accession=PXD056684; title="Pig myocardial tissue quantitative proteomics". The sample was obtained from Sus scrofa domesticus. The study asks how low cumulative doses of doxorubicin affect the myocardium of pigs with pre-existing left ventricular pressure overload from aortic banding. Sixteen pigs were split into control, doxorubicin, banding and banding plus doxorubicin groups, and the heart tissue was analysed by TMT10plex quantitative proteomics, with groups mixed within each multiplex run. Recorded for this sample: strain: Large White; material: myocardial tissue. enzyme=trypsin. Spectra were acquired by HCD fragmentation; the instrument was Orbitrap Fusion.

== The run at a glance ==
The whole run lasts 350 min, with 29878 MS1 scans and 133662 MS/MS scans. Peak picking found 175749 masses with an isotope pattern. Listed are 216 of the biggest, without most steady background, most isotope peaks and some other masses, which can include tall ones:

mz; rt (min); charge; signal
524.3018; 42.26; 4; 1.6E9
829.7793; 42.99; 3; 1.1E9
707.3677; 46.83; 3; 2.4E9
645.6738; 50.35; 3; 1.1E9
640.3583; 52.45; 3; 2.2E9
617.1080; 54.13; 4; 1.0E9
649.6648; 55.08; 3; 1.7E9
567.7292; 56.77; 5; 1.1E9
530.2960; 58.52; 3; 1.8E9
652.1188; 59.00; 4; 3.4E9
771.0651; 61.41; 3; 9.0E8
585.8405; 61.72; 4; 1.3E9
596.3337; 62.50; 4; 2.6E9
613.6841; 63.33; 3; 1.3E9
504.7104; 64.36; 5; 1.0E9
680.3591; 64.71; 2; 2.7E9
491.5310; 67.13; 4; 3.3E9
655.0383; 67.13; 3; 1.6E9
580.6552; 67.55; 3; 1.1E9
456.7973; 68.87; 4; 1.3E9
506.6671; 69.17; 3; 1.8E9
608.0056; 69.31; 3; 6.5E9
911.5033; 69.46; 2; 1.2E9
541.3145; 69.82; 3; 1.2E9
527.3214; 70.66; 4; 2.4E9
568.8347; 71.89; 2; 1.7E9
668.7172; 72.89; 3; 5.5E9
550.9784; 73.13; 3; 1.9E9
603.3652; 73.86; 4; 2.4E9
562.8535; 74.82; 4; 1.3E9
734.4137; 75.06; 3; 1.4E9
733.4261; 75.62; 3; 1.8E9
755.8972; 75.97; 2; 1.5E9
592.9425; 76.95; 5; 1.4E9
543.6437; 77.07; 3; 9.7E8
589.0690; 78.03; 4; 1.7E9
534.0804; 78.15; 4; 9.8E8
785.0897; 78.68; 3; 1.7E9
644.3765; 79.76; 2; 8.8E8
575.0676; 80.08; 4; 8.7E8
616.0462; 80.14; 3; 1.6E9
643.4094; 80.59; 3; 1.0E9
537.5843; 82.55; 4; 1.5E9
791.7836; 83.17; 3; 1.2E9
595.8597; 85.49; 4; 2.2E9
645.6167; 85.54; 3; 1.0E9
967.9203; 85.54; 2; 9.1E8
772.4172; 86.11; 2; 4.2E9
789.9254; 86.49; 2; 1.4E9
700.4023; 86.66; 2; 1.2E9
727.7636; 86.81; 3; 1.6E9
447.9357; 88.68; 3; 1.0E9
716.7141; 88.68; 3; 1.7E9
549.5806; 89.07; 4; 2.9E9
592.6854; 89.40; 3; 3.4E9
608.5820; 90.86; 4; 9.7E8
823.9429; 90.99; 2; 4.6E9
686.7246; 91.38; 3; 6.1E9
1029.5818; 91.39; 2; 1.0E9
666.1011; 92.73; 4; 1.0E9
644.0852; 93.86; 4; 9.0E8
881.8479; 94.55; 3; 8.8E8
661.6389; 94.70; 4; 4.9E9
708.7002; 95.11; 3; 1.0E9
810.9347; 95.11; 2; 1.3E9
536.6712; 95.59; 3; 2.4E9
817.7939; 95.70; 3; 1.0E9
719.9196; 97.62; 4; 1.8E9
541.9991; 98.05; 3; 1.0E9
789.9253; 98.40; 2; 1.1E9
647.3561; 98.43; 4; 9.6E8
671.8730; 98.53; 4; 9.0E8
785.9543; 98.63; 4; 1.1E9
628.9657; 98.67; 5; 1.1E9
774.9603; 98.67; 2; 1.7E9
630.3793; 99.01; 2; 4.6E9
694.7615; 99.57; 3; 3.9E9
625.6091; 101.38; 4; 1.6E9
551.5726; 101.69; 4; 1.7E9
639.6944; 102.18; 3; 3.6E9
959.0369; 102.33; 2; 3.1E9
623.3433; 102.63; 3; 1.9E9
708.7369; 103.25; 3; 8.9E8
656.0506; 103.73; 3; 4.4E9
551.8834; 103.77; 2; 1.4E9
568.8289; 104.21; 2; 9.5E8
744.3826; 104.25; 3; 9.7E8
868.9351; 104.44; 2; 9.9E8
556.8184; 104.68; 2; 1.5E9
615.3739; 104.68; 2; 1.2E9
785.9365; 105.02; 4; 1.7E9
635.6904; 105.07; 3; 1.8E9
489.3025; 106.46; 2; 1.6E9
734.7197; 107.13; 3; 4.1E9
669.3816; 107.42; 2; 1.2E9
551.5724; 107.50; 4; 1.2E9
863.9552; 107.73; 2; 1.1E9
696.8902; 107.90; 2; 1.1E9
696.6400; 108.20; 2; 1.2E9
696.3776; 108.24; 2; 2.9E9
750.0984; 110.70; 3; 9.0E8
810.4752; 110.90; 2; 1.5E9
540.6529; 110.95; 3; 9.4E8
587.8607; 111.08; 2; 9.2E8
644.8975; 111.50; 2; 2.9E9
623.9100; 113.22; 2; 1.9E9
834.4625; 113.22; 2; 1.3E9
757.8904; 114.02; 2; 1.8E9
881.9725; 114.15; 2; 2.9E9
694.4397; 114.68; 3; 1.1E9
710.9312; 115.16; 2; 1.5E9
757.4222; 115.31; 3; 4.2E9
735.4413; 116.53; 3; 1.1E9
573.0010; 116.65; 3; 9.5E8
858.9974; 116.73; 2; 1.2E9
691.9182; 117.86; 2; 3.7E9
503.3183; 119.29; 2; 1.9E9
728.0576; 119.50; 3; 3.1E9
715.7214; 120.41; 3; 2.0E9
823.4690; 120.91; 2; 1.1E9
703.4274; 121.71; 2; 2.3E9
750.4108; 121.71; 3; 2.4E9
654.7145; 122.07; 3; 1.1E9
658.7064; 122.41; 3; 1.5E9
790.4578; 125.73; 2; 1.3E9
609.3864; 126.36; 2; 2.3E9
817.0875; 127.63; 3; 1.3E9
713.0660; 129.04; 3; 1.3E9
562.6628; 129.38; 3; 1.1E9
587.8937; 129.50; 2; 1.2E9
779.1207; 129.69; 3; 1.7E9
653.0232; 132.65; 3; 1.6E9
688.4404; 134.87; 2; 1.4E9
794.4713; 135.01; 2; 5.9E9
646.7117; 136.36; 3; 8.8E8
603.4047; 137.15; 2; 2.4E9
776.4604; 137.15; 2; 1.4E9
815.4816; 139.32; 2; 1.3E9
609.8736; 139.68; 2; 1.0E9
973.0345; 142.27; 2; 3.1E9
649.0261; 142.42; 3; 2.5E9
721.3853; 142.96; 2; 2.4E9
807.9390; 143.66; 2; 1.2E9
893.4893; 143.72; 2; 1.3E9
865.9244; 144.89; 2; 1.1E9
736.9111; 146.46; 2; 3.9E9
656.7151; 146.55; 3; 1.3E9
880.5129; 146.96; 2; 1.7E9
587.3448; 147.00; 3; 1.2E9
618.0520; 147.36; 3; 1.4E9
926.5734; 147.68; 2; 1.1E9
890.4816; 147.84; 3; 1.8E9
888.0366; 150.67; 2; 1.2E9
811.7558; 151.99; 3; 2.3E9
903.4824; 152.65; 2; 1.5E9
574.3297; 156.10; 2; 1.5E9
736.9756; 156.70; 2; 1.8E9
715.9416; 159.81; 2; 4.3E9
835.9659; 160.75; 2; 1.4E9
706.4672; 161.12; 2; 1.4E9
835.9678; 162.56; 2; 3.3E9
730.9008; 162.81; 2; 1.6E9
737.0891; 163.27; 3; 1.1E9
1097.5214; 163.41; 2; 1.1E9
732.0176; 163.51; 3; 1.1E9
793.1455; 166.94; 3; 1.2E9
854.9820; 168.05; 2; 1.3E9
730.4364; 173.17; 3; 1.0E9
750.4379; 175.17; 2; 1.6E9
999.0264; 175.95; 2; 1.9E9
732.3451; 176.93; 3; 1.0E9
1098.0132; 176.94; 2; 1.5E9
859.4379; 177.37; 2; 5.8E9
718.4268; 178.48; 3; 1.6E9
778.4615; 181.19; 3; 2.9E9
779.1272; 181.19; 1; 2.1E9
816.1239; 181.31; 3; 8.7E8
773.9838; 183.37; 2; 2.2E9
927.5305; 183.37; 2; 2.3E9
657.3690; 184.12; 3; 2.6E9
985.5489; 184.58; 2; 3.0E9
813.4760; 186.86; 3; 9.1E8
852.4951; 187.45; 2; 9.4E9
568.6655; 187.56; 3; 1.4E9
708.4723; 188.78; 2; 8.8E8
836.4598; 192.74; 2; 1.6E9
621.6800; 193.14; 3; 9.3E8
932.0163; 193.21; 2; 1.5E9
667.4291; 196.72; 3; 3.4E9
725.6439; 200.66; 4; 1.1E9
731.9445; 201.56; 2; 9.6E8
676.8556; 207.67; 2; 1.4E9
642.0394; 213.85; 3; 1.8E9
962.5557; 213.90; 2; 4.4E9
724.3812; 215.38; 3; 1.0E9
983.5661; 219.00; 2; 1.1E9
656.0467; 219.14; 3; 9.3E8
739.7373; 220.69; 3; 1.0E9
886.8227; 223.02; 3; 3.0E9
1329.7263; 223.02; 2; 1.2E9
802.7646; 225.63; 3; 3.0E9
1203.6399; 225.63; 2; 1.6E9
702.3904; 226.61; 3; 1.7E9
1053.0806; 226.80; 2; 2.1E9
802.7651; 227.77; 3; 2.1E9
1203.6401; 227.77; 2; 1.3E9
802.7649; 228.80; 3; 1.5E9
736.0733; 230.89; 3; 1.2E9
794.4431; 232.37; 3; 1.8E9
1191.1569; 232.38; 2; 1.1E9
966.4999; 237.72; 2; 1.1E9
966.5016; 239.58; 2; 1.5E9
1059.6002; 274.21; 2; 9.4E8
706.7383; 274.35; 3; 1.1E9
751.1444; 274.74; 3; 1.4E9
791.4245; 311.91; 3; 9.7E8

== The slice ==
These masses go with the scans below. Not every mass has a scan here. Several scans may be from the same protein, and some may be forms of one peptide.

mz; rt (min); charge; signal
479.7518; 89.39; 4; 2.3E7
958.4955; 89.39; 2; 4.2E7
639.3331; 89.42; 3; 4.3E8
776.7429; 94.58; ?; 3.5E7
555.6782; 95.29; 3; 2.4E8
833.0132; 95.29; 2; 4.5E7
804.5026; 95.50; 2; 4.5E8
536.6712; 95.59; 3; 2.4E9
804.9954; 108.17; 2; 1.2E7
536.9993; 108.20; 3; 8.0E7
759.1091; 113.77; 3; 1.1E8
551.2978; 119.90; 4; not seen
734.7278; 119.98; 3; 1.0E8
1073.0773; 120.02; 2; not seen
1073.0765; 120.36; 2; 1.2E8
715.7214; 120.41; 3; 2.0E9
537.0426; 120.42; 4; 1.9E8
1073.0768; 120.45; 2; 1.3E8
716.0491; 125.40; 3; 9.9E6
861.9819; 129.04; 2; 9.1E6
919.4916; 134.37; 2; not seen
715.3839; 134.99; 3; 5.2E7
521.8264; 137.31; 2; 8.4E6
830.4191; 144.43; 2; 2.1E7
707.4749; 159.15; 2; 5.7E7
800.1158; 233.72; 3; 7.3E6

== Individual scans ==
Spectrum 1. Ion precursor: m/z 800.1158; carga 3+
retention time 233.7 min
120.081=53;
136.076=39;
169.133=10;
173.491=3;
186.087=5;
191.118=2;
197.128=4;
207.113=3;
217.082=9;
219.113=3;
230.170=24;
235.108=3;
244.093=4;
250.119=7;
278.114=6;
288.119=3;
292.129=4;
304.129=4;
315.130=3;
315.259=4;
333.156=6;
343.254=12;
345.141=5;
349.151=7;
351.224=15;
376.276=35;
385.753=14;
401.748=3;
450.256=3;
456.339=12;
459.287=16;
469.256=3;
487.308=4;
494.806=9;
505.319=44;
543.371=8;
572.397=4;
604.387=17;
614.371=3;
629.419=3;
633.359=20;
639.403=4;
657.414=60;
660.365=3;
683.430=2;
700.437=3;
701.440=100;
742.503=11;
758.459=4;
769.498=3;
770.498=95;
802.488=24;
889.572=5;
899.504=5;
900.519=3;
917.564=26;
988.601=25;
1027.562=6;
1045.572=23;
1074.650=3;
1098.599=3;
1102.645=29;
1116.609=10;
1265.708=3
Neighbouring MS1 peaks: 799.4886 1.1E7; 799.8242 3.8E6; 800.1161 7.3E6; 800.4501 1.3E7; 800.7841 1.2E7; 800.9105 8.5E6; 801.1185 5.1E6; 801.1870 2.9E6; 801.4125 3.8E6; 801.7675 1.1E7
Shortlist: unknown

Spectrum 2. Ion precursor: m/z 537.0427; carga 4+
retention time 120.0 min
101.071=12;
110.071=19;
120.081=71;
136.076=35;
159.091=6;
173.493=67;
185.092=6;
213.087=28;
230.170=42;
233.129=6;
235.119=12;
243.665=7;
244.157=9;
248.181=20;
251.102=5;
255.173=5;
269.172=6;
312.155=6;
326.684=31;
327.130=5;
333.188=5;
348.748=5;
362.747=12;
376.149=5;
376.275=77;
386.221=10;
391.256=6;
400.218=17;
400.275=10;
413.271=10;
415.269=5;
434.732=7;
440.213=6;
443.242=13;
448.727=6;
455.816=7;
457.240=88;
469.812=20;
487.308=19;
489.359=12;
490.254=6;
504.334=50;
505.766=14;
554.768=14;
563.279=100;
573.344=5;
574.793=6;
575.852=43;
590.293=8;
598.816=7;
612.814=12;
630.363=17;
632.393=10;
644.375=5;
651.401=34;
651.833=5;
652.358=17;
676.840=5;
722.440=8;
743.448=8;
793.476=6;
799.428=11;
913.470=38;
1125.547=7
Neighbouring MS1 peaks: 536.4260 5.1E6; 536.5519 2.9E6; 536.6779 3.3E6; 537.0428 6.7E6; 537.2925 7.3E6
Shortlist: {"[TMT6plex]-LGHDFNPDVQAAFQK[TMT6plex]": 0.99}
Interpreted peaks:
- b8++, 563.28
- b6++, 457.24
- y1, 376.28
- imm F, 120.08
- y2, 504.33
- tag ion, 230.17
- b6, 913.47
- y3, 651.40
- b4++, 326.68
- internal PD, 213.09
- y2-NH3, 487.31
- imm H, 110.07
- b5++, 400.22
- b4, 652.36
- b7++, 505.77
- b8-NH3++, 554.77
- b9++, 612.81
- imm Q, 101.07
- b5, 799.43
- b2, 400.28
- y2-NH3++, 244.16
- y4, 722.44
- b8, 1125.55
- y5, 793.48
- internal PD-CO, 185.09
- internal PDVQ, 440.21
- b3++, 269.17
- b6-NH3++, 448.73
- internal PDV, 312.16
- b10++, 676.84
- internal NPD, 327.13

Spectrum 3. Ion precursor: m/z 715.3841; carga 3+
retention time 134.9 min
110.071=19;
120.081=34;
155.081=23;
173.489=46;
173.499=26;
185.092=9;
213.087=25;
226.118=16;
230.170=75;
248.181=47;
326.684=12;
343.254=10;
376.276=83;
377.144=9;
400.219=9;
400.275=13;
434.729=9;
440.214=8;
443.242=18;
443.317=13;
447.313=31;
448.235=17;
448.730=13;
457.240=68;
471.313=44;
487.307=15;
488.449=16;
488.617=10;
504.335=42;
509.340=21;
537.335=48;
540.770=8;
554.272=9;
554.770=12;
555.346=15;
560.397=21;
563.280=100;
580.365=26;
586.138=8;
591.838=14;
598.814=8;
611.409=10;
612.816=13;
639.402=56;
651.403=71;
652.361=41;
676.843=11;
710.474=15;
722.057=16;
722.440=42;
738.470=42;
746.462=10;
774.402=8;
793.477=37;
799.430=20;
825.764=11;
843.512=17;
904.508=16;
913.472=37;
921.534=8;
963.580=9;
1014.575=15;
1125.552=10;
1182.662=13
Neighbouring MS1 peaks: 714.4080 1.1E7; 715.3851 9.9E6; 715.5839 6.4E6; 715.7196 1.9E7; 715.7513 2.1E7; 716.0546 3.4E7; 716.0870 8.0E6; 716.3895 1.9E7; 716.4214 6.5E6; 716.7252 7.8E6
Shortlist: {"[TMT6plex]-LGHDFNPNVQAAFQK[TMT6plex]": 0.90}
Interpreted peaks:
- y1, 376.28
- tag ion, 230.17
- y3, 651.40
- b6++, 457.24
- b3, 537.34
- y4, 722.44
- y2, 504.34
- b4, 652.36
- b6, 913.47
- y5, 793.48
- imm F, 120.08
- a3, 509.34
- b5, 799.43
- imm H, 110.07
- b6-H2O++, 448.24
- y6-NH3, 904.51
- y2-NH3, 487.31
- b6-NH3++, 448.73
- b2, 400.28
- b4++, 326.68
- b8-NH3++ isotope, 554.77
- b1, 343.25
- internal DFN, 377.14
- b8-NH3++, 554.27
- b5++, 400.22
- y6, 921.53

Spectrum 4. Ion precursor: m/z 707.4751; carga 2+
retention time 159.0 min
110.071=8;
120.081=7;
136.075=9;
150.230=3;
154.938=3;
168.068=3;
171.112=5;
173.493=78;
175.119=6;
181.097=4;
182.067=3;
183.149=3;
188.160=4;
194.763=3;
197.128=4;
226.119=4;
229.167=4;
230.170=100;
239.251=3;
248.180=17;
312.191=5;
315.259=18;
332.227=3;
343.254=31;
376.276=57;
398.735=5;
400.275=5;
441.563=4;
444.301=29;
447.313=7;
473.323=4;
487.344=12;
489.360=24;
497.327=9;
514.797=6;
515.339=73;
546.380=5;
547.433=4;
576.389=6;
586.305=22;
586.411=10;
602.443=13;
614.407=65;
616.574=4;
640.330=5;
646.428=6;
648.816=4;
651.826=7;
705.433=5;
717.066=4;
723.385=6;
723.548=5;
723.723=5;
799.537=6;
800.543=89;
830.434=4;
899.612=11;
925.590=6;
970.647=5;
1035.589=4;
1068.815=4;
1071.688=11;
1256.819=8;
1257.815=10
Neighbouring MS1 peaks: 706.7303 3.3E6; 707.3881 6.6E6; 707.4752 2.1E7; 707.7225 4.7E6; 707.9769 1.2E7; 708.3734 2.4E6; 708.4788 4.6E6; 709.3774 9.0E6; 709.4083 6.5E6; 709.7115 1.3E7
Shortlist: {"[TMT6plex]-LTAVPTLLK[TMT6plex]": 0.99}
Interpreted peaks:
- tag ion, 230.17
- y5, 800.54
- b3, 515.34
- b4, 614.41
- y1, 376.28
- b1, 343.25
- b2, 444.30
- y2, 489.36
- a1, 315.26
- y3, 602.44
- a3, 487.34
- y6, 899.61
- y8, 1071.69
- a4, 586.41
- b3-H2O, 497.33
- b7, 925.59
- y7, 970.65
- internal PTL, 312.19
- internal AV, 171.11
- internal VP, 197.13

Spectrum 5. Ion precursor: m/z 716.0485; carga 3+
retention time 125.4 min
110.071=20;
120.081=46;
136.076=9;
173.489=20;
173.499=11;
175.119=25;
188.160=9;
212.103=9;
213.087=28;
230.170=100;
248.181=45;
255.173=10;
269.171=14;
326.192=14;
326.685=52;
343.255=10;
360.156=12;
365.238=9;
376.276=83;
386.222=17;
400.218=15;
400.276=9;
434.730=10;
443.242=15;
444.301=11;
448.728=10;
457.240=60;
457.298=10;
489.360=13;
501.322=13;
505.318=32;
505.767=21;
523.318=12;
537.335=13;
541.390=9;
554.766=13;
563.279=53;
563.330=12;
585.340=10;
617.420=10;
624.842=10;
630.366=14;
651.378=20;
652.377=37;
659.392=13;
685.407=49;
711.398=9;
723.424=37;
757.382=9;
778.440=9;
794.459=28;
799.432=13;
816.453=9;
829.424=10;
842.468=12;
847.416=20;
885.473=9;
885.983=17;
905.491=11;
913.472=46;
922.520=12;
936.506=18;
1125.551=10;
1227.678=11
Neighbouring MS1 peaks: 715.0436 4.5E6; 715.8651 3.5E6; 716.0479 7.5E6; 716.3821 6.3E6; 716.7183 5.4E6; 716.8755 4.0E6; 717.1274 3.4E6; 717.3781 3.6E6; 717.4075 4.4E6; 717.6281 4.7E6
Compared with scan 2, this peptide measures about 0.98 Da heavier. The peaks in common include that scan's b5, b5++, b6, b6++, b7++, b8, b8++ and y1. Moved by the same mass: that scan's y2 to 505.32, y4 to 723.42, y5 to 794.46.
Shortlist: {"[TMT6plex]-LGHDFNPDVQAAFQ[Deamidated]K[TMT6plex]": 0.99}
Interpreted peaks:
- tag ion, 230.17
- y1, 376.28
- b6++, 457.24
- b8++, 563.28
- b4++, 326.69
- b6, 913.47
- imm F, 120.08
- y4, 723.42
- y2, 505.32
- y5, 794.46
- internal PD, 213.09
- b7++, 505.77
- imm H, 110.07
- b5++, 400.22
- b3++, 269.17
- b3, 537.34
- b5, 799.43
- b8-NH3++, 554.77
- y6, 922.52
- y6-NH3, 905.49
- b8, 1125.55
- b1, 343.26
- b6-NH3++, 448.73
- internal NP, 212.10
- b2, 400.28
- a6, 885.47

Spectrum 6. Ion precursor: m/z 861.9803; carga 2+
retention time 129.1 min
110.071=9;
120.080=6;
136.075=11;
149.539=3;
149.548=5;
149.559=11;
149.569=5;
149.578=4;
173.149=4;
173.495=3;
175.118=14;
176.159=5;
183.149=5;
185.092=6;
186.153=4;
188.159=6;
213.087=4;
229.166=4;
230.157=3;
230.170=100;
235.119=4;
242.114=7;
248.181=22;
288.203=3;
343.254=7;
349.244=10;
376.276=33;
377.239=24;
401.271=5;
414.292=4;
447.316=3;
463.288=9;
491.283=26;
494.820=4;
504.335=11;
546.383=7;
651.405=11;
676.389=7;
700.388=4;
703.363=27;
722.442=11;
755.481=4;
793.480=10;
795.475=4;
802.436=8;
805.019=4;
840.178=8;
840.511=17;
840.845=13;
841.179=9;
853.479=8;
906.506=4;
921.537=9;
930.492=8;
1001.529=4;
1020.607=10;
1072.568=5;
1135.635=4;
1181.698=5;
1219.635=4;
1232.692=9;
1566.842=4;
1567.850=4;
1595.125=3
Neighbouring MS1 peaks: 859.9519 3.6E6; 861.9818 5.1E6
Relative to scan 2, the neutral mass is about 422.20 Da lighter. Shared peaks include scan 2's y1, y2, y3, y4 and y5. Shifted by that mass: that scan's b5 to 377.24 (b1 here), b6 to 491.28 (b2 here), b8 to 703.36 (b4 here).
Shortlist: {"[TMT6plex]-FNPDVQAAFQK[TMT6plex]": 0.99}
Interpreted peaks:
- tag ion, 230.17
- y1, 376.28
- b4, 703.36
- b2, 491.28
- b1, 377.24
- y2, 504.34
- y3, 651.41
- y4, 722.44
- y7, 1020.61
- a1, 349.24
- y5, 793.48
- y9, 1232.69
- a2, 463.29
- y6, 921.54
- b6, 930.49
- prec-NH3++, 853.48
- b5, 802.44
- imm F, 120.08
- internal PD-CO, 185.09
- b8, 1072.57
- b7, 1001.53
- internal PD, 213.09
- b9, 1219.64
- y8, 1135.64

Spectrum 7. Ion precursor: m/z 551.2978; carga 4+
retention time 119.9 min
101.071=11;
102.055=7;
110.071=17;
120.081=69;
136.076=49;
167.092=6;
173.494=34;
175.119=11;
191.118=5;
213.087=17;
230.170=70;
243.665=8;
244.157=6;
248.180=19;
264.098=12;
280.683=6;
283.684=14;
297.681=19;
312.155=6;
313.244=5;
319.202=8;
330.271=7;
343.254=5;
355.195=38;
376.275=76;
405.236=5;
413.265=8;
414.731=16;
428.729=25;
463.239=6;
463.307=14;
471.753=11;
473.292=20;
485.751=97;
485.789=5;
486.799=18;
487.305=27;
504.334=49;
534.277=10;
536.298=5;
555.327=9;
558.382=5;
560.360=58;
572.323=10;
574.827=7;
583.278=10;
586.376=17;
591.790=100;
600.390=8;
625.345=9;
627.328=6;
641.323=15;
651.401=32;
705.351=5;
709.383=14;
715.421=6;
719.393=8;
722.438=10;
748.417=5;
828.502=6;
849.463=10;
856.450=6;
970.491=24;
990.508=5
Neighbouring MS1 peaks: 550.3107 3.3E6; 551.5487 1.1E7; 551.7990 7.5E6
Relative to scan 2, this peptide measures about 57.02 Da heavier. The peaks in common include scan 2's y1, y2, y3 and y4. Shifted by that mass, divided by the ion's charge: that scan's b3++ to 297.68, b4 to 709.38, b4++ to 355.20, b5 to 856.45, b5++ to 428.73.
Shortlist: {"[TMT6plex]-LGH[Carbamidomethyl]DFNPDVQAAFQK[TMT6plex]": 0.75, "none of these": 0.25}
Interpreted peaks:
- b8++, 591.79
- b6++, 485.75
- y1, 376.28
- tag ion, 230.17
- imm F, 120.08
- y2, 504.33
- b4++, 355.20
- y3, 651.40
- y2-NH3, 487.31
- b5++, 428.73
- b6, 970.49
- b3++, 297.68
- imm H, 110.07
- internal PD, 213.09
- b9++, 641.32
- b4, 709.38
- imm Q, 101.07
- b8-NH3++, 583.28
- b7++, 534.28
- y4, 722.44
- y2-NH3++, 244.16
- internal PDV, 312.16
- b5, 856.45
- b10++, 705.35
- b1, 343.25

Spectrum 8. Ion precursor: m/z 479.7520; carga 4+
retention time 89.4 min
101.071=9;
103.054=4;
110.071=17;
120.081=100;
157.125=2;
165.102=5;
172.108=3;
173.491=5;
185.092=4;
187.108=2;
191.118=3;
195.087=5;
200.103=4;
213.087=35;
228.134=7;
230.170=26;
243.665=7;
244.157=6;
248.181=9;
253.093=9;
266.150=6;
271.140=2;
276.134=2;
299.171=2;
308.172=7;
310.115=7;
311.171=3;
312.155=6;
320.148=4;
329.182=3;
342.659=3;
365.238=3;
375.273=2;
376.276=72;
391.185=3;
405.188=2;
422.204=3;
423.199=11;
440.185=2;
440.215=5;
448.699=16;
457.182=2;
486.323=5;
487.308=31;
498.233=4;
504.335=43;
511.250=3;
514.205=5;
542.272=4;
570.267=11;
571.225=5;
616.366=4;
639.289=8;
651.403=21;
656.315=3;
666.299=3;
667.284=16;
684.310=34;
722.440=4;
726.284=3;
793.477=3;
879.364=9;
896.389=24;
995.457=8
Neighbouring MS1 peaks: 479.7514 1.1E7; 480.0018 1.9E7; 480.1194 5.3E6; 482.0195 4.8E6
Relative to scan 2, the neutral mass is about 229.16 Da lighter. The peaks in common include scan 2's y1, y2, y3, y4 and y5. Moved by the same mass, divided by the ion's charge: that scan's b4 to 423.20, b5 to 570.27, b6 to 684.31, b6++ to 342.66, b7++ to 391.19.
Shortlist: {"LGHDFNPDVQAAFQK[TMT6plex]": 0.99}
Interpreted peaks:
- imm F, 120.08
- y1, 376.28
- y2, 504.34
- internal PD, 213.09
- b6, 684.31
- y2-NH3, 487.31
- tag ion, 230.17
- b8, 896.39
- y3, 651.40
- imm H, 110.07
- b6-NH3, 667.28
- b8++, 448.70
- b5, 570.27
- b4, 423.20
- internal HD, 253.09
- imm Q, 101.07
- b8-NH3, 879.36
- b9, 995.46
- b3, 308.17
- internal GHD, 310.12
- internal VQ, 228.13
- internal PDV, 312.16
- y2-NH3++, 244.16
- internal PDVQ, 440.22
- y2-H2O, 486.32
- internal HDFN, 514.21
- internal GH, 195.09
- internal PD-CO, 185.09
- y4, 722.44
- a5, 542.27
- b9++, 498.23
- internal QA, 200.10
- b7++, 391.19
- a6, 656.32
- y5, 793.48
- internal QA-CO, 172.11
- internal PDVQA, 511.25
- b6++, 342.66
- b6-H2O, 666.30
- internal GHDF, 457.18
- b4-H2O, 405.19
- internal FQ, 276.13
- internal VQA, 299.17
- b8-NH3++, 440.19
- internal QAA, 271.14

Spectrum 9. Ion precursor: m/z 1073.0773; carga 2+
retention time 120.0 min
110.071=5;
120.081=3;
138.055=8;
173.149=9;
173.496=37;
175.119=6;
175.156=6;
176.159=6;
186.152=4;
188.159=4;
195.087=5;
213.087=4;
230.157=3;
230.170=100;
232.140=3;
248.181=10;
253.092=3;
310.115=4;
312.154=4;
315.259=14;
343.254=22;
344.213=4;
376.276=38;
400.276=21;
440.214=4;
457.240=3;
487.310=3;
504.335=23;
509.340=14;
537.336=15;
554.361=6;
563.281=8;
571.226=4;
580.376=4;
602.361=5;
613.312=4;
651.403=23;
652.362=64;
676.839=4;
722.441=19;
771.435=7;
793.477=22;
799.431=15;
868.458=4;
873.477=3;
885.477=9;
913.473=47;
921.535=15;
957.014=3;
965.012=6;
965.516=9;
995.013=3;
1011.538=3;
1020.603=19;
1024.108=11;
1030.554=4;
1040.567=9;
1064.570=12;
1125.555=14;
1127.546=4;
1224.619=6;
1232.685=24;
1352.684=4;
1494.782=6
Same neutral mass as scan 2, at another charge and at about the same time. Recurring here: that scan's b8, b8++, b10++, y1, y2, y3, y4 and y5.
Shortlist: {"[TMT6plex]-LGHDFNPDVQAAFQK[TMT6plex]": 0.99}
Interpreted peaks:
- tag ion, 230.17
- b4, 652.36
- b6, 913.47
- y1, 376.28
- y9, 1232.69
- y3, 651.40
- y2, 504.34
- b1, 343.25
- y5, 793.48
- b2, 400.28
- y7, 1020.60
- y4, 722.44
- y6, 921.54
- b3, 537.34
- b5, 799.43
- b8, 1125.56
- a3, 509.34
- a1, 315.26
- prec-NH3++, 1064.57
- a6, 885.48
- b8++, 563.28
- a5, 771.44
- b9, 1224.62
- imm H, 110.07
- internal GH, 195.09
- b10, 1352.68
- internal GHD, 310.12
- internal PDV, 312.15
- internal PD, 213.09
- b10++, 676.84
- internal PDVQ, 440.21
- y2-NH3, 487.31
- imm F, 120.08
- internal HD, 253.09

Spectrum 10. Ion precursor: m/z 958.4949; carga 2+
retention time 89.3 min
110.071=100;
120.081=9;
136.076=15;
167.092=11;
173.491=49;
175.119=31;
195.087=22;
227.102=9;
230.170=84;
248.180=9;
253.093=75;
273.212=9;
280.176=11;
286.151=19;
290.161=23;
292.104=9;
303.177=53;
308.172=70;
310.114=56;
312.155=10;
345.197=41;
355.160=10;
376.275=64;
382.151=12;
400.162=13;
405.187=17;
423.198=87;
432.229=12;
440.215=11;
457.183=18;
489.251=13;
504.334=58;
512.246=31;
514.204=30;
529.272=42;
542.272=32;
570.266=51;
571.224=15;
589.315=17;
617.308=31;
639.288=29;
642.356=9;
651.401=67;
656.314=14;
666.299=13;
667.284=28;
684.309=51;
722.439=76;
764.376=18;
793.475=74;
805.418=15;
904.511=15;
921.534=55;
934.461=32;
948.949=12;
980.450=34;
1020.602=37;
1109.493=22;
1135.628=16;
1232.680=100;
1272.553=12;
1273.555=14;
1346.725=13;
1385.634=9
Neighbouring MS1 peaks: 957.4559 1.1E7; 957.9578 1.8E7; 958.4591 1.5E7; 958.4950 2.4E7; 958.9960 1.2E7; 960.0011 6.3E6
Same neutral mass as scan 8, at another charge and at about the same time. Shared peaks include scan 8's b4, b5, b6, y1, y2, y3, y4 and y5.
Shortlist: {"LGHDFNPDVQAAFQK[TMT6plex]": 0.99}
Interpreted peaks:
- imm H, 110.07
- y9, 1232.68
- b4, 423.20
- tag ion, 230.17
- y4, 722.44
- internal HD, 253.09
- y5, 793.48
- b3, 308.17
- y3, 651.40
- y1, 376.28
- y2, 504.33
- internal GHD, 310.11
- y6, 921.53
- b6, 684.31
- b5, 570.27
- y7, 1020.60
- a5, 542.27
- internal HDFN, 514.20
- b6-NH3, 667.28
- b3-H2O, 290.16
- internal GH, 195.09
- internal GHDF, 457.18
- b4-H2O, 405.19
- y8, 1135.63
- y6-NH3, 904.51
- a6, 656.31
- internal HDF, 400.16
- y10, 1346.73
- b6-H2O, 666.30
- internal PDVQ, 440.22
- internal GH-CO, 167.09
- a3, 280.18
- internal PDV, 312.16
- imm F, 120.08

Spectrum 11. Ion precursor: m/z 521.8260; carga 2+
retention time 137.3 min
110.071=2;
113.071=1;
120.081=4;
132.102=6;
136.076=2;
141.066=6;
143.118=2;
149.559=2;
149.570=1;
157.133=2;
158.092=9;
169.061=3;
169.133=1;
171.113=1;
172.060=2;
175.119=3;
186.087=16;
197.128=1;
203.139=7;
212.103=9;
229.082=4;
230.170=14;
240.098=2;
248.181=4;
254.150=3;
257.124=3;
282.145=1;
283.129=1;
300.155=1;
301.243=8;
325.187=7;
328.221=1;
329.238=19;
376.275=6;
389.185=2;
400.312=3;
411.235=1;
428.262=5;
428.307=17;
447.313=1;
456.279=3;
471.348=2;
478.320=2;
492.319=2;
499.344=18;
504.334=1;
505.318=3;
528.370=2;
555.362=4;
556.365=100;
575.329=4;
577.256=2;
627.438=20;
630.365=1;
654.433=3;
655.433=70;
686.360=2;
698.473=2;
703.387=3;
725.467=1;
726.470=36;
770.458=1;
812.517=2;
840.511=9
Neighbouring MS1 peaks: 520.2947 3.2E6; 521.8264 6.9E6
Shortlist: {"[TMT6plex]-VVAGVANAL": 0.99}
Interpreted peaks:
- b4, 556.37
- b5, 655.43
- b6, 726.47
- a5, 627.44
- b1, 329.24
- b3, 499.34
- b2, 428.31
- internal AN, 186.09
- tag ion, 230.17
- internal AN-CO, 158.09
- b7, 840.51
- a1, 301.24
- y2, 203.14
- y1, 132.10
- a2, 400.31
- internal ANA, 257.12
- a4, 528.37
- internal VA-CO, 143.12
- a6, 698.47
- a3, 471.35
- a7, 812.52
- y3-NH3, 300.16
- internal VA, 171.11

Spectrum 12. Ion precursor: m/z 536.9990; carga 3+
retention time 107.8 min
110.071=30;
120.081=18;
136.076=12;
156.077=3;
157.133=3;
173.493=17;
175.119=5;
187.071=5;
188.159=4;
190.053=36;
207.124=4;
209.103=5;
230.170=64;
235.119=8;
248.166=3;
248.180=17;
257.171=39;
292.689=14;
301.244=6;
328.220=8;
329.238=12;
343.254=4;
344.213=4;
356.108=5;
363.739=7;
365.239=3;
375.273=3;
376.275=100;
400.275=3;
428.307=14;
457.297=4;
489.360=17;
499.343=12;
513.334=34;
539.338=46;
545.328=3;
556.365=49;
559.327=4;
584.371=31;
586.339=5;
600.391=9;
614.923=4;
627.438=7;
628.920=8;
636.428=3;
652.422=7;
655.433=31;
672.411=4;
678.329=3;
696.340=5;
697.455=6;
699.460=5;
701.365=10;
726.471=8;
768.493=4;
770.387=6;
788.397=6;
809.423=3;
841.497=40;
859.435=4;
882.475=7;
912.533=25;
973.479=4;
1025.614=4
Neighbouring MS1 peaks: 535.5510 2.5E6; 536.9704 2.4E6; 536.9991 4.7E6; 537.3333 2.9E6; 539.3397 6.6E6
Against scan 11, the neutral mass is about 566.34 Da heavier. The peaks in common include scan 11's b1, b2, b3, b4, b5 and b6.
Shortlist: {"[TMT6plex]-VVAGVAN[Deamidated]ALAHK[TMT6plex]": 0.99}
Interpreted peaks:
- y1, 376.28
- tag ion, 230.17
- b4, 556.37
- b7, 841.50
- y2++, 257.17
- y2, 513.33
- y3, 584.37
- b5, 655.43
- imm H, 110.07
- b8, 912.53
- b2, 428.31
- y3++, 292.69
- b3, 499.34
- b1, 329.24
- b6, 726.47
- a5, 627.44
- y4, 697.46
- a1, 301.24
- internal AN[Deamidated], 187.07
- internal AH, 209.10
- b9, 1025.61
- y5, 768.49

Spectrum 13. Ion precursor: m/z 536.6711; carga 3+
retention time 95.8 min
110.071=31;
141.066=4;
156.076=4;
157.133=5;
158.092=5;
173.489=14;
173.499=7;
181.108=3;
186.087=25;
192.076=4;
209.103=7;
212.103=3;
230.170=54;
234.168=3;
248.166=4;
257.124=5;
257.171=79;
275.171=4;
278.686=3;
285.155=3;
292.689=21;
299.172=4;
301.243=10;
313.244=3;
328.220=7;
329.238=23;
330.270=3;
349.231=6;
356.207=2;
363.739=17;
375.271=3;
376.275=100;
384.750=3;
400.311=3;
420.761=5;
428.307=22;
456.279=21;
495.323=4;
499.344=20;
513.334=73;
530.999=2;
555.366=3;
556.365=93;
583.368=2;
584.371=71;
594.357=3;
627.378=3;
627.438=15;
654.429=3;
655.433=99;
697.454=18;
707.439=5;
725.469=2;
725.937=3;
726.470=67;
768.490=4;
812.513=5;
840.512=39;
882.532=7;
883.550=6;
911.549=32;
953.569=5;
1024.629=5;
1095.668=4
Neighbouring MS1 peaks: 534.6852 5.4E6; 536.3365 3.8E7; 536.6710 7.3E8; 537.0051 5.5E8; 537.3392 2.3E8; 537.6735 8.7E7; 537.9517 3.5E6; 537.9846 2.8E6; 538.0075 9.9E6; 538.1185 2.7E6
Compared with scan 12, this peptide measures about 0.98 Da lighter. Shared peaks include that scan's b6, y1, y2, y2++, y3, y3++, y4 and y5. Shifted by that mass: scan 12's b7 to 840.51, b8 to 911.55, b9 to 1024.63.
Shortlist: {"[TMT6plex]-VVAGVANALAHK[TMT6plex]": 0.99}
Interpreted peaks:
- y1, 376.28
- b5, 655.43
- b4, 556.37
- y2++, 257.17
- y2, 513.33
- y3, 584.37
- b6, 726.47
- tag ion, 230.17
- b7, 840.51
- b8, 911.55
- imm H, 110.07
- internal AN, 186.09
- b1, 329.24
- b2, 428.31
- y3++, 292.69
- b3, 499.34
- y4, 697.45
- a5, 627.44
- a1, 301.24
- internal AH, 209.10
- y6, 882.53
- a8, 883.55
- y4++, 349.23
- internal AN-CO, 158.09
- internal ANA, 257.12
- a7, 812.51
- y7, 953.57
- b9, 1024.63
- y2-H2O, 495.32
- b10, 1095.67
- y5, 768.49
- internal NAL, 299.17
- internal AH-CO, 181.11
- y5++, 384.75
- a2, 400.31
- internal VAN, 285.16
- prec-NH3+++, 531.00

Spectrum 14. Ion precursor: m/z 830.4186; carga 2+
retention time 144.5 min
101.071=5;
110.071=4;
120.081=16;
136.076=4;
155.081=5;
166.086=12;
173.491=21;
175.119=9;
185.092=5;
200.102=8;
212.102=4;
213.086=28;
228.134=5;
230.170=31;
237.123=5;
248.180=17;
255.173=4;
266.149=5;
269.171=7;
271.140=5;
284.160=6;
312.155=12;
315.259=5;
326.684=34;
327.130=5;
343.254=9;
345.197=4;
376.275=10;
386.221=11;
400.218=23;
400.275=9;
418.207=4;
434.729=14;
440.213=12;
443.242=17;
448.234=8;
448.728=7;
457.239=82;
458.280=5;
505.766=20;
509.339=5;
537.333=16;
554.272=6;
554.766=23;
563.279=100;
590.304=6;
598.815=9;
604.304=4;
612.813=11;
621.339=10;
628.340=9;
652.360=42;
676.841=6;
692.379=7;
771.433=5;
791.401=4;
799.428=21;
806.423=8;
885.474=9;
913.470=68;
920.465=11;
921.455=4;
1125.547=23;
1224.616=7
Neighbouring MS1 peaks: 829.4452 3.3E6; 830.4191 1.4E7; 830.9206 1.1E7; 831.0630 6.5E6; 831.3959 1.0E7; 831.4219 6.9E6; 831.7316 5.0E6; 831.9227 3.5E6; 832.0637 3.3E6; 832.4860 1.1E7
Compared with scan 9, this peptide measures about 485.32 Da lighter. The peaks in common include that scan's b3, b4, b5, b6, b8, b8++, b9 and b10++. Moved by the same mass: that scan's y3 to 166.09 (y1 here), y4 to 237.12 (y2 here).
Shortlist: {"[TMT6plex]-LGHDFNPDVQAAF": 0.99}
Interpreted peaks:
- b8++, 563.28
- b6++, 457.24
- b6, 913.47
- b4, 652.36
- tag ion, 230.17
- internal PD, 213.09
- b8-NH3++, 554.77
- b8, 1125.55
- b5, 799.43
- b7++, 505.77
- imm F, 120.08
- b3, 537.33
- internal PDV, 312.16
- y1, 166.09
- internal PDVQ, 440.21
- b9++, 612.81
- b1, 343.25
- b2, 400.28
- a6, 885.47
- internal QA, 200.10
- b6-H2O++, 448.23
- b6-NH3++, 448.73
- b9, 1224.62
- b8-H2O++, 554.27
- b10++, 676.84
- y2, 237.12
- a1, 315.26
- internal QAA, 271.14
- a3, 509.34
- internal PD-CO, 185.09
- internal VQ, 228.13
- a5, 771.43
- internal NPD, 327.13
- imm Q, 101.07
- internal NP, 212.10
- imm H, 110.07
- b9-NH3++, 604.30
- y4-H2O, 418.21

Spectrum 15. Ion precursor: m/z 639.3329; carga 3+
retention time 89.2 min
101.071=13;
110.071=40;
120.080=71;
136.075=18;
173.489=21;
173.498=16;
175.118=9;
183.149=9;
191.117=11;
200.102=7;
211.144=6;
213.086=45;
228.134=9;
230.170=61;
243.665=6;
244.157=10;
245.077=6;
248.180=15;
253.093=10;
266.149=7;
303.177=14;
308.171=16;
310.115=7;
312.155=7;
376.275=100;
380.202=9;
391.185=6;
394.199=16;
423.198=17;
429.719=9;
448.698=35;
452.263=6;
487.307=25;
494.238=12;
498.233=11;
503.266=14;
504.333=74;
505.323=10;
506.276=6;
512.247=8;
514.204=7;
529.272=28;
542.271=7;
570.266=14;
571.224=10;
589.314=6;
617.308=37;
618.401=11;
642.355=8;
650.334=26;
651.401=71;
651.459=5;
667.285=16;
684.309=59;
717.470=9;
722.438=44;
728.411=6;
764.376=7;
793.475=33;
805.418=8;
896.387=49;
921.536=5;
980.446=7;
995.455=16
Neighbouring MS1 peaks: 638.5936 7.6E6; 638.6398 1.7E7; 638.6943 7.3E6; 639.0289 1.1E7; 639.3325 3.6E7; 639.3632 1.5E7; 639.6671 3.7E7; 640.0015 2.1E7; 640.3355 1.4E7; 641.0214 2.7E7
The same neutral mass as scan 10, in a different charge state and at about the same time. Recurring here: scan 10's b5, b6, y1, y2, y3, y4, y5 and y6.
Shortlist: {"LGHDFNPDVQAAFQK[TMT6plex]": 0.99}
Interpreted peaks:
- y1, 376.28
- y2, 504.33
- imm F, 120.08
- y3, 651.40
- tag ion, 230.17
- b6, 684.31
- b8, 896.39
- internal PD, 213.09
- y4, 722.44
- imm H, 110.07
- b8++, 448.70
- y5, 793.48
- y2-NH3, 487.31
- b4, 423.20
- b6-NH3, 667.29
- b3, 308.17
- b9, 995.46
- b5, 570.27
- imm Q, 101.07
- b9++, 498.23
- y2-NH3++, 244.16
- internal HD, 253.09
- internal VQ, 228.13
- internal PDV, 312.16
- internal GHD, 310.12
- internal QA, 200.10
- a5, 542.27
- internal HDFN, 514.20
- b7++, 391.19
- y6, 921.54

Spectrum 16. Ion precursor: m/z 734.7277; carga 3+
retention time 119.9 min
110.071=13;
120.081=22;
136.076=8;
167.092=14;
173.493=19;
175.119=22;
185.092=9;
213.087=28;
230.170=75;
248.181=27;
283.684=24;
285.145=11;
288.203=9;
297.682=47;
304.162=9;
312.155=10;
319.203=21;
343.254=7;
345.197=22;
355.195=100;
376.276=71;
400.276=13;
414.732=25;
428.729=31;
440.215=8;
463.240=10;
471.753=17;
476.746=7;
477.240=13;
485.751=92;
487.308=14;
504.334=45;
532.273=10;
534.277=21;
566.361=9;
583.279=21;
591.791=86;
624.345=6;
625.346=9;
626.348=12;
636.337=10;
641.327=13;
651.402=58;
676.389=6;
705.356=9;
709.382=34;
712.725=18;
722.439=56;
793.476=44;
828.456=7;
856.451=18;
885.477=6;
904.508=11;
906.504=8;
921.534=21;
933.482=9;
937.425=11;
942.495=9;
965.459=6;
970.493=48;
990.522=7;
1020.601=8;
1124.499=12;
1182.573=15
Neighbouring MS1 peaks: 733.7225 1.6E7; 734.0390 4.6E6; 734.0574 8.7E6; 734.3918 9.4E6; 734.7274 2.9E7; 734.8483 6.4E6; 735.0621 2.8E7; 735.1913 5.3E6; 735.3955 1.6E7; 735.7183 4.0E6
Relative to scan 2, the neutral mass is about 57.02 Da heavier. Shared peaks include scan 2's b2, y1, y2, y3, y4 and y5. Moved by the same mass, divided by the ion's charge: that scan's b3++ to 297.68, b4 to 709.38, b4++ to 355.20, b5 to 856.45, b5++ to 428.73.
Shortlist: {"[TMT6plex]-LGH[Carbamidomethyl]DFNPDVQAAFQK[TMT6plex]": 0.90}
Interpreted peaks:
- b4++, 355.20
- b6++, 485.75
- b8++, 591.79
- tag ion, 230.17
- y1, 376.28
- y3, 651.40
- y4, 722.44
- b6, 970.49
- b3++, 297.68
- y2, 504.33
- y5, 793.48
- b4, 709.38
- b5++, 428.73
- internal PD, 213.09
- imm F, 120.08
- y6, 921.53
- b8-NH3++, 583.28
- b7++, 534.28
- b5, 856.45
- b8, 1182.57
- y2-NH3, 487.31
- b9++, 641.33
- imm H, 110.07
- b6-NH3++, 477.24
- b2, 400.28
- y6-NH3, 904.51
- internal PDV, 312.16
- internal PD-CO, 185.09
- a6, 942.50
- b10++, 705.36
- a3, 566.36
- y7, 1020.60
- internal PDVQ, 440.22
- b1, 343.25
- a5, 828.46
- b6-H2O++, 476.75

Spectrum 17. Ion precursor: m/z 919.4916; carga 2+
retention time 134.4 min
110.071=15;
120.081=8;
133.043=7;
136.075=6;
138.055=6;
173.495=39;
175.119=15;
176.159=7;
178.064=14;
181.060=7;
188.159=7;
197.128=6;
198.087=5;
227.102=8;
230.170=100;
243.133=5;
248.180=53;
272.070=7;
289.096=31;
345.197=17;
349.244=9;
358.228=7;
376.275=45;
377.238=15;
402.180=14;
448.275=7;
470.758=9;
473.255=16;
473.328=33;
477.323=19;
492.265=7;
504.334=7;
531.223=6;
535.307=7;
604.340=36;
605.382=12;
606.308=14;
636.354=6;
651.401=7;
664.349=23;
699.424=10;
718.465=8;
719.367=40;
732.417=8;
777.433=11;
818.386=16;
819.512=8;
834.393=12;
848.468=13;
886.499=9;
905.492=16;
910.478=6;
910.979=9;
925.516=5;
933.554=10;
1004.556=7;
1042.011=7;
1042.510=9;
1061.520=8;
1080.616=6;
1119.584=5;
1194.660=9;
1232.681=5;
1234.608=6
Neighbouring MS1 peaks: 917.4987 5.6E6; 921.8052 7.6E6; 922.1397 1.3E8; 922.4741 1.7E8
Compared with scan 10, the neutral mass is about 78.01 Da lighter. Shared peaks include that scan's y1, y2, y3 and y9. Moved by the same mass: scan 10's b4 to 345.20 (b1 here), b5 to 492.27 (b2 here), b6 to 606.31 (b3 here).
Shortlist: {"[TMT6plex]-DFNPDVQAAFQK[TMT6plex]": 0.99}
Interpreted peaks:
- tag ion, 230.17
- y1, 376.28
- b1, 345.20
- b5, 818.39
- b3, 606.31
- prec-NH3++, 910.98
- imm F, 120.08
- y3, 651.40
- b2, 492.27
- y2, 504.33
- y9, 1232.68

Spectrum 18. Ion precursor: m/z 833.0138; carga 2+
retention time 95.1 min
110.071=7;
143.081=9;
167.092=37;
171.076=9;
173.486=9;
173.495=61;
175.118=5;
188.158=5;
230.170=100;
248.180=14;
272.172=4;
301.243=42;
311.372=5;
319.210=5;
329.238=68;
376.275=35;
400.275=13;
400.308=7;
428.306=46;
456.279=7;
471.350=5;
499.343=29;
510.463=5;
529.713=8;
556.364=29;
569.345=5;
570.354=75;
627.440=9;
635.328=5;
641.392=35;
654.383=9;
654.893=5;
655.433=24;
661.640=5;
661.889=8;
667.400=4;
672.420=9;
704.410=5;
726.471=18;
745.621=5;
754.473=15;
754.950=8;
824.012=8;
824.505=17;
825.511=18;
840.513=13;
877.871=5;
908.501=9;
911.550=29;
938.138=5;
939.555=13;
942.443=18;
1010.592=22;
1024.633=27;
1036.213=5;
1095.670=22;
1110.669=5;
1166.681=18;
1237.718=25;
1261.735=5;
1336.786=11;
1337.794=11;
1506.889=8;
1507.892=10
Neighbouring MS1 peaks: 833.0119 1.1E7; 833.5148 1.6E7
Relative to scan 13, the neutral mass is about 57.02 Da heavier. The peaks in common include scan 13's b4, b5, b6, b7, b8, b9, b10 and y1. Shifted by that mass: scan 13's y2 to 570.35, y3 to 641.39, y4 to 754.47, y5 to 825.51, y6 to 939.56.
Shortlist: {"[TMT6plex]-VVAGVANALAH[Carbamidomethyl]K[TMT6plex]": 0.90}
Interpreted peaks:
- tag ion, 230.17
- y2, 570.35
- b1, 329.24
- b2, 428.31
- a1, 301.24
- y3, 641.39
- y1, 376.28
- b4, 556.36
- b8, 911.55
- b3, 499.34
- b9, 1024.63
- y10, 1237.72
- b5, 655.43
- y7, 1010.59
- b10, 1095.67
- b6, 726.47
- y9, 1166.68
- y5, 825.51
- prec-NH3++, 824.51
- y4, 754.47
- b7, 840.51
- y6, 939.56
- y11 isotope, 1337.79
- y11, 1336.79
- a5, 627.44
- prec-H2O++, 824.01
- a2, 400.31
- imm H, 110.07
- a3, 471.35

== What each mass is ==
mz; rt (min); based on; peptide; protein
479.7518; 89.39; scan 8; LGHDFNPDVQAAFQK[TMT6plex]; HBB (or a close relative)
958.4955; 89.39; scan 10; LGHDFNPDVQAAFQK[TMT6plex]; HBB (or a close relative)
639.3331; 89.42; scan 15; LGHDFNPDVQAAFQK[TMT6plex]; HBB (or a close relative)
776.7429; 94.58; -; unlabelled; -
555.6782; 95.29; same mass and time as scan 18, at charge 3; [TMT6plex]-VVAGVANALAH[Carbamidomethyl]K[TMT6plex]; HBB (or a close relative)
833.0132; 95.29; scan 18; [TMT6plex]-VVAGVANALAH[Carbamidomethyl]K[TMT6plex]; HBB (or a close relative)
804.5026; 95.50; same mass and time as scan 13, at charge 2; [TMT6plex]-VVAGVANALAHK[TMT6plex]; HBB (or a close relative)
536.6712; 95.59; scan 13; [TMT6plex]-VVAGVANALAHK[TMT6plex]; HBB (or a close relative)
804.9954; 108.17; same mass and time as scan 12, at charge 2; [TMT6plex]-VVAGVAN[Deamidated]ALAHK[TMT6plex]; HBB (or a close relative)
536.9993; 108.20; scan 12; [TMT6plex]-VVAGVAN[Deamidated]ALAHK[TMT6plex]; HBB (or a close relative)
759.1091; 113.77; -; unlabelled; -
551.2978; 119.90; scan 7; [TMT6plex]-LGH[Carbamidomethyl]DFNPDVQAAFQK[TMT6plex] (uncertain); HBB (or a close relative), if the peptide is right
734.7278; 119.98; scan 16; [TMT6plex]-LGH[Carbamidomethyl]DFNPDVQAAFQK[TMT6plex]; HBB (or a close relative)
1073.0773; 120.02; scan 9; [TMT6plex]-LGHDFNPDVQAAFQK[TMT6plex]; HBB (or a close relative)
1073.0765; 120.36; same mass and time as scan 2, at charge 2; [TMT6plex]-LGHDFNPDVQAAFQK[TMT6plex]; HBB (or a close relative)
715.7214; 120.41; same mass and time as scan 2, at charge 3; [TMT6plex]-LGHDFNPDVQAAFQK[TMT6plex]; HBB (or a close relative)
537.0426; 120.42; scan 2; [TMT6plex]-LGHDFNPDVQAAFQK[TMT6plex]; HBB (or a close relative)
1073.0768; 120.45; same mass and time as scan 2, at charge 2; [TMT6plex]-LGHDFNPDVQAAFQK[TMT6plex]; HBB (or a close relative)
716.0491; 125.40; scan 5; [TMT6plex]-LGHDFNPDVQAAFQ[Deamidated]K[TMT6plex]; HBB (or a close relative)
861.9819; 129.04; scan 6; [TMT6plex]-FNPDVQAAFQK[TMT6plex]; HBB (or a close relative)
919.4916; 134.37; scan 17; [TMT6plex]-DFNPDVQAAFQK[TMT6plex]; HBB (or a close relative)
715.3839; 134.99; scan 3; [TMT6plex]-LGHDFNPNVQAAFQK[TMT6plex]; HBB (or a close relative)
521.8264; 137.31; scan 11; [TMT6plex]-VVAGVANAL; HBB (or a close relative)
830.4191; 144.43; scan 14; [TMT6plex]-LGHDFNPDVQAAF; HBB (or a close relative)
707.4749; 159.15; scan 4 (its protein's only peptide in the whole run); [TMT6plex]-LTAVPTLLK[TMT6plex]; Thioredoxin domain-containing protein 17 (A0A8D1ET61) (rests on one peptide)
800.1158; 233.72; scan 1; unlabelled; -

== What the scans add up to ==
- Scans 2, 3, 5, 6, 8, 9, 10, 11, 12, 13, 14, 15, 16, 17 and 18: 7 peptides of Hemoglobin subunit beta (HBB, P02067). These scans cover residues 119-145 of its 147 residues. 4 of the peptides could also come from a close relative. Scan 7 may belong here too.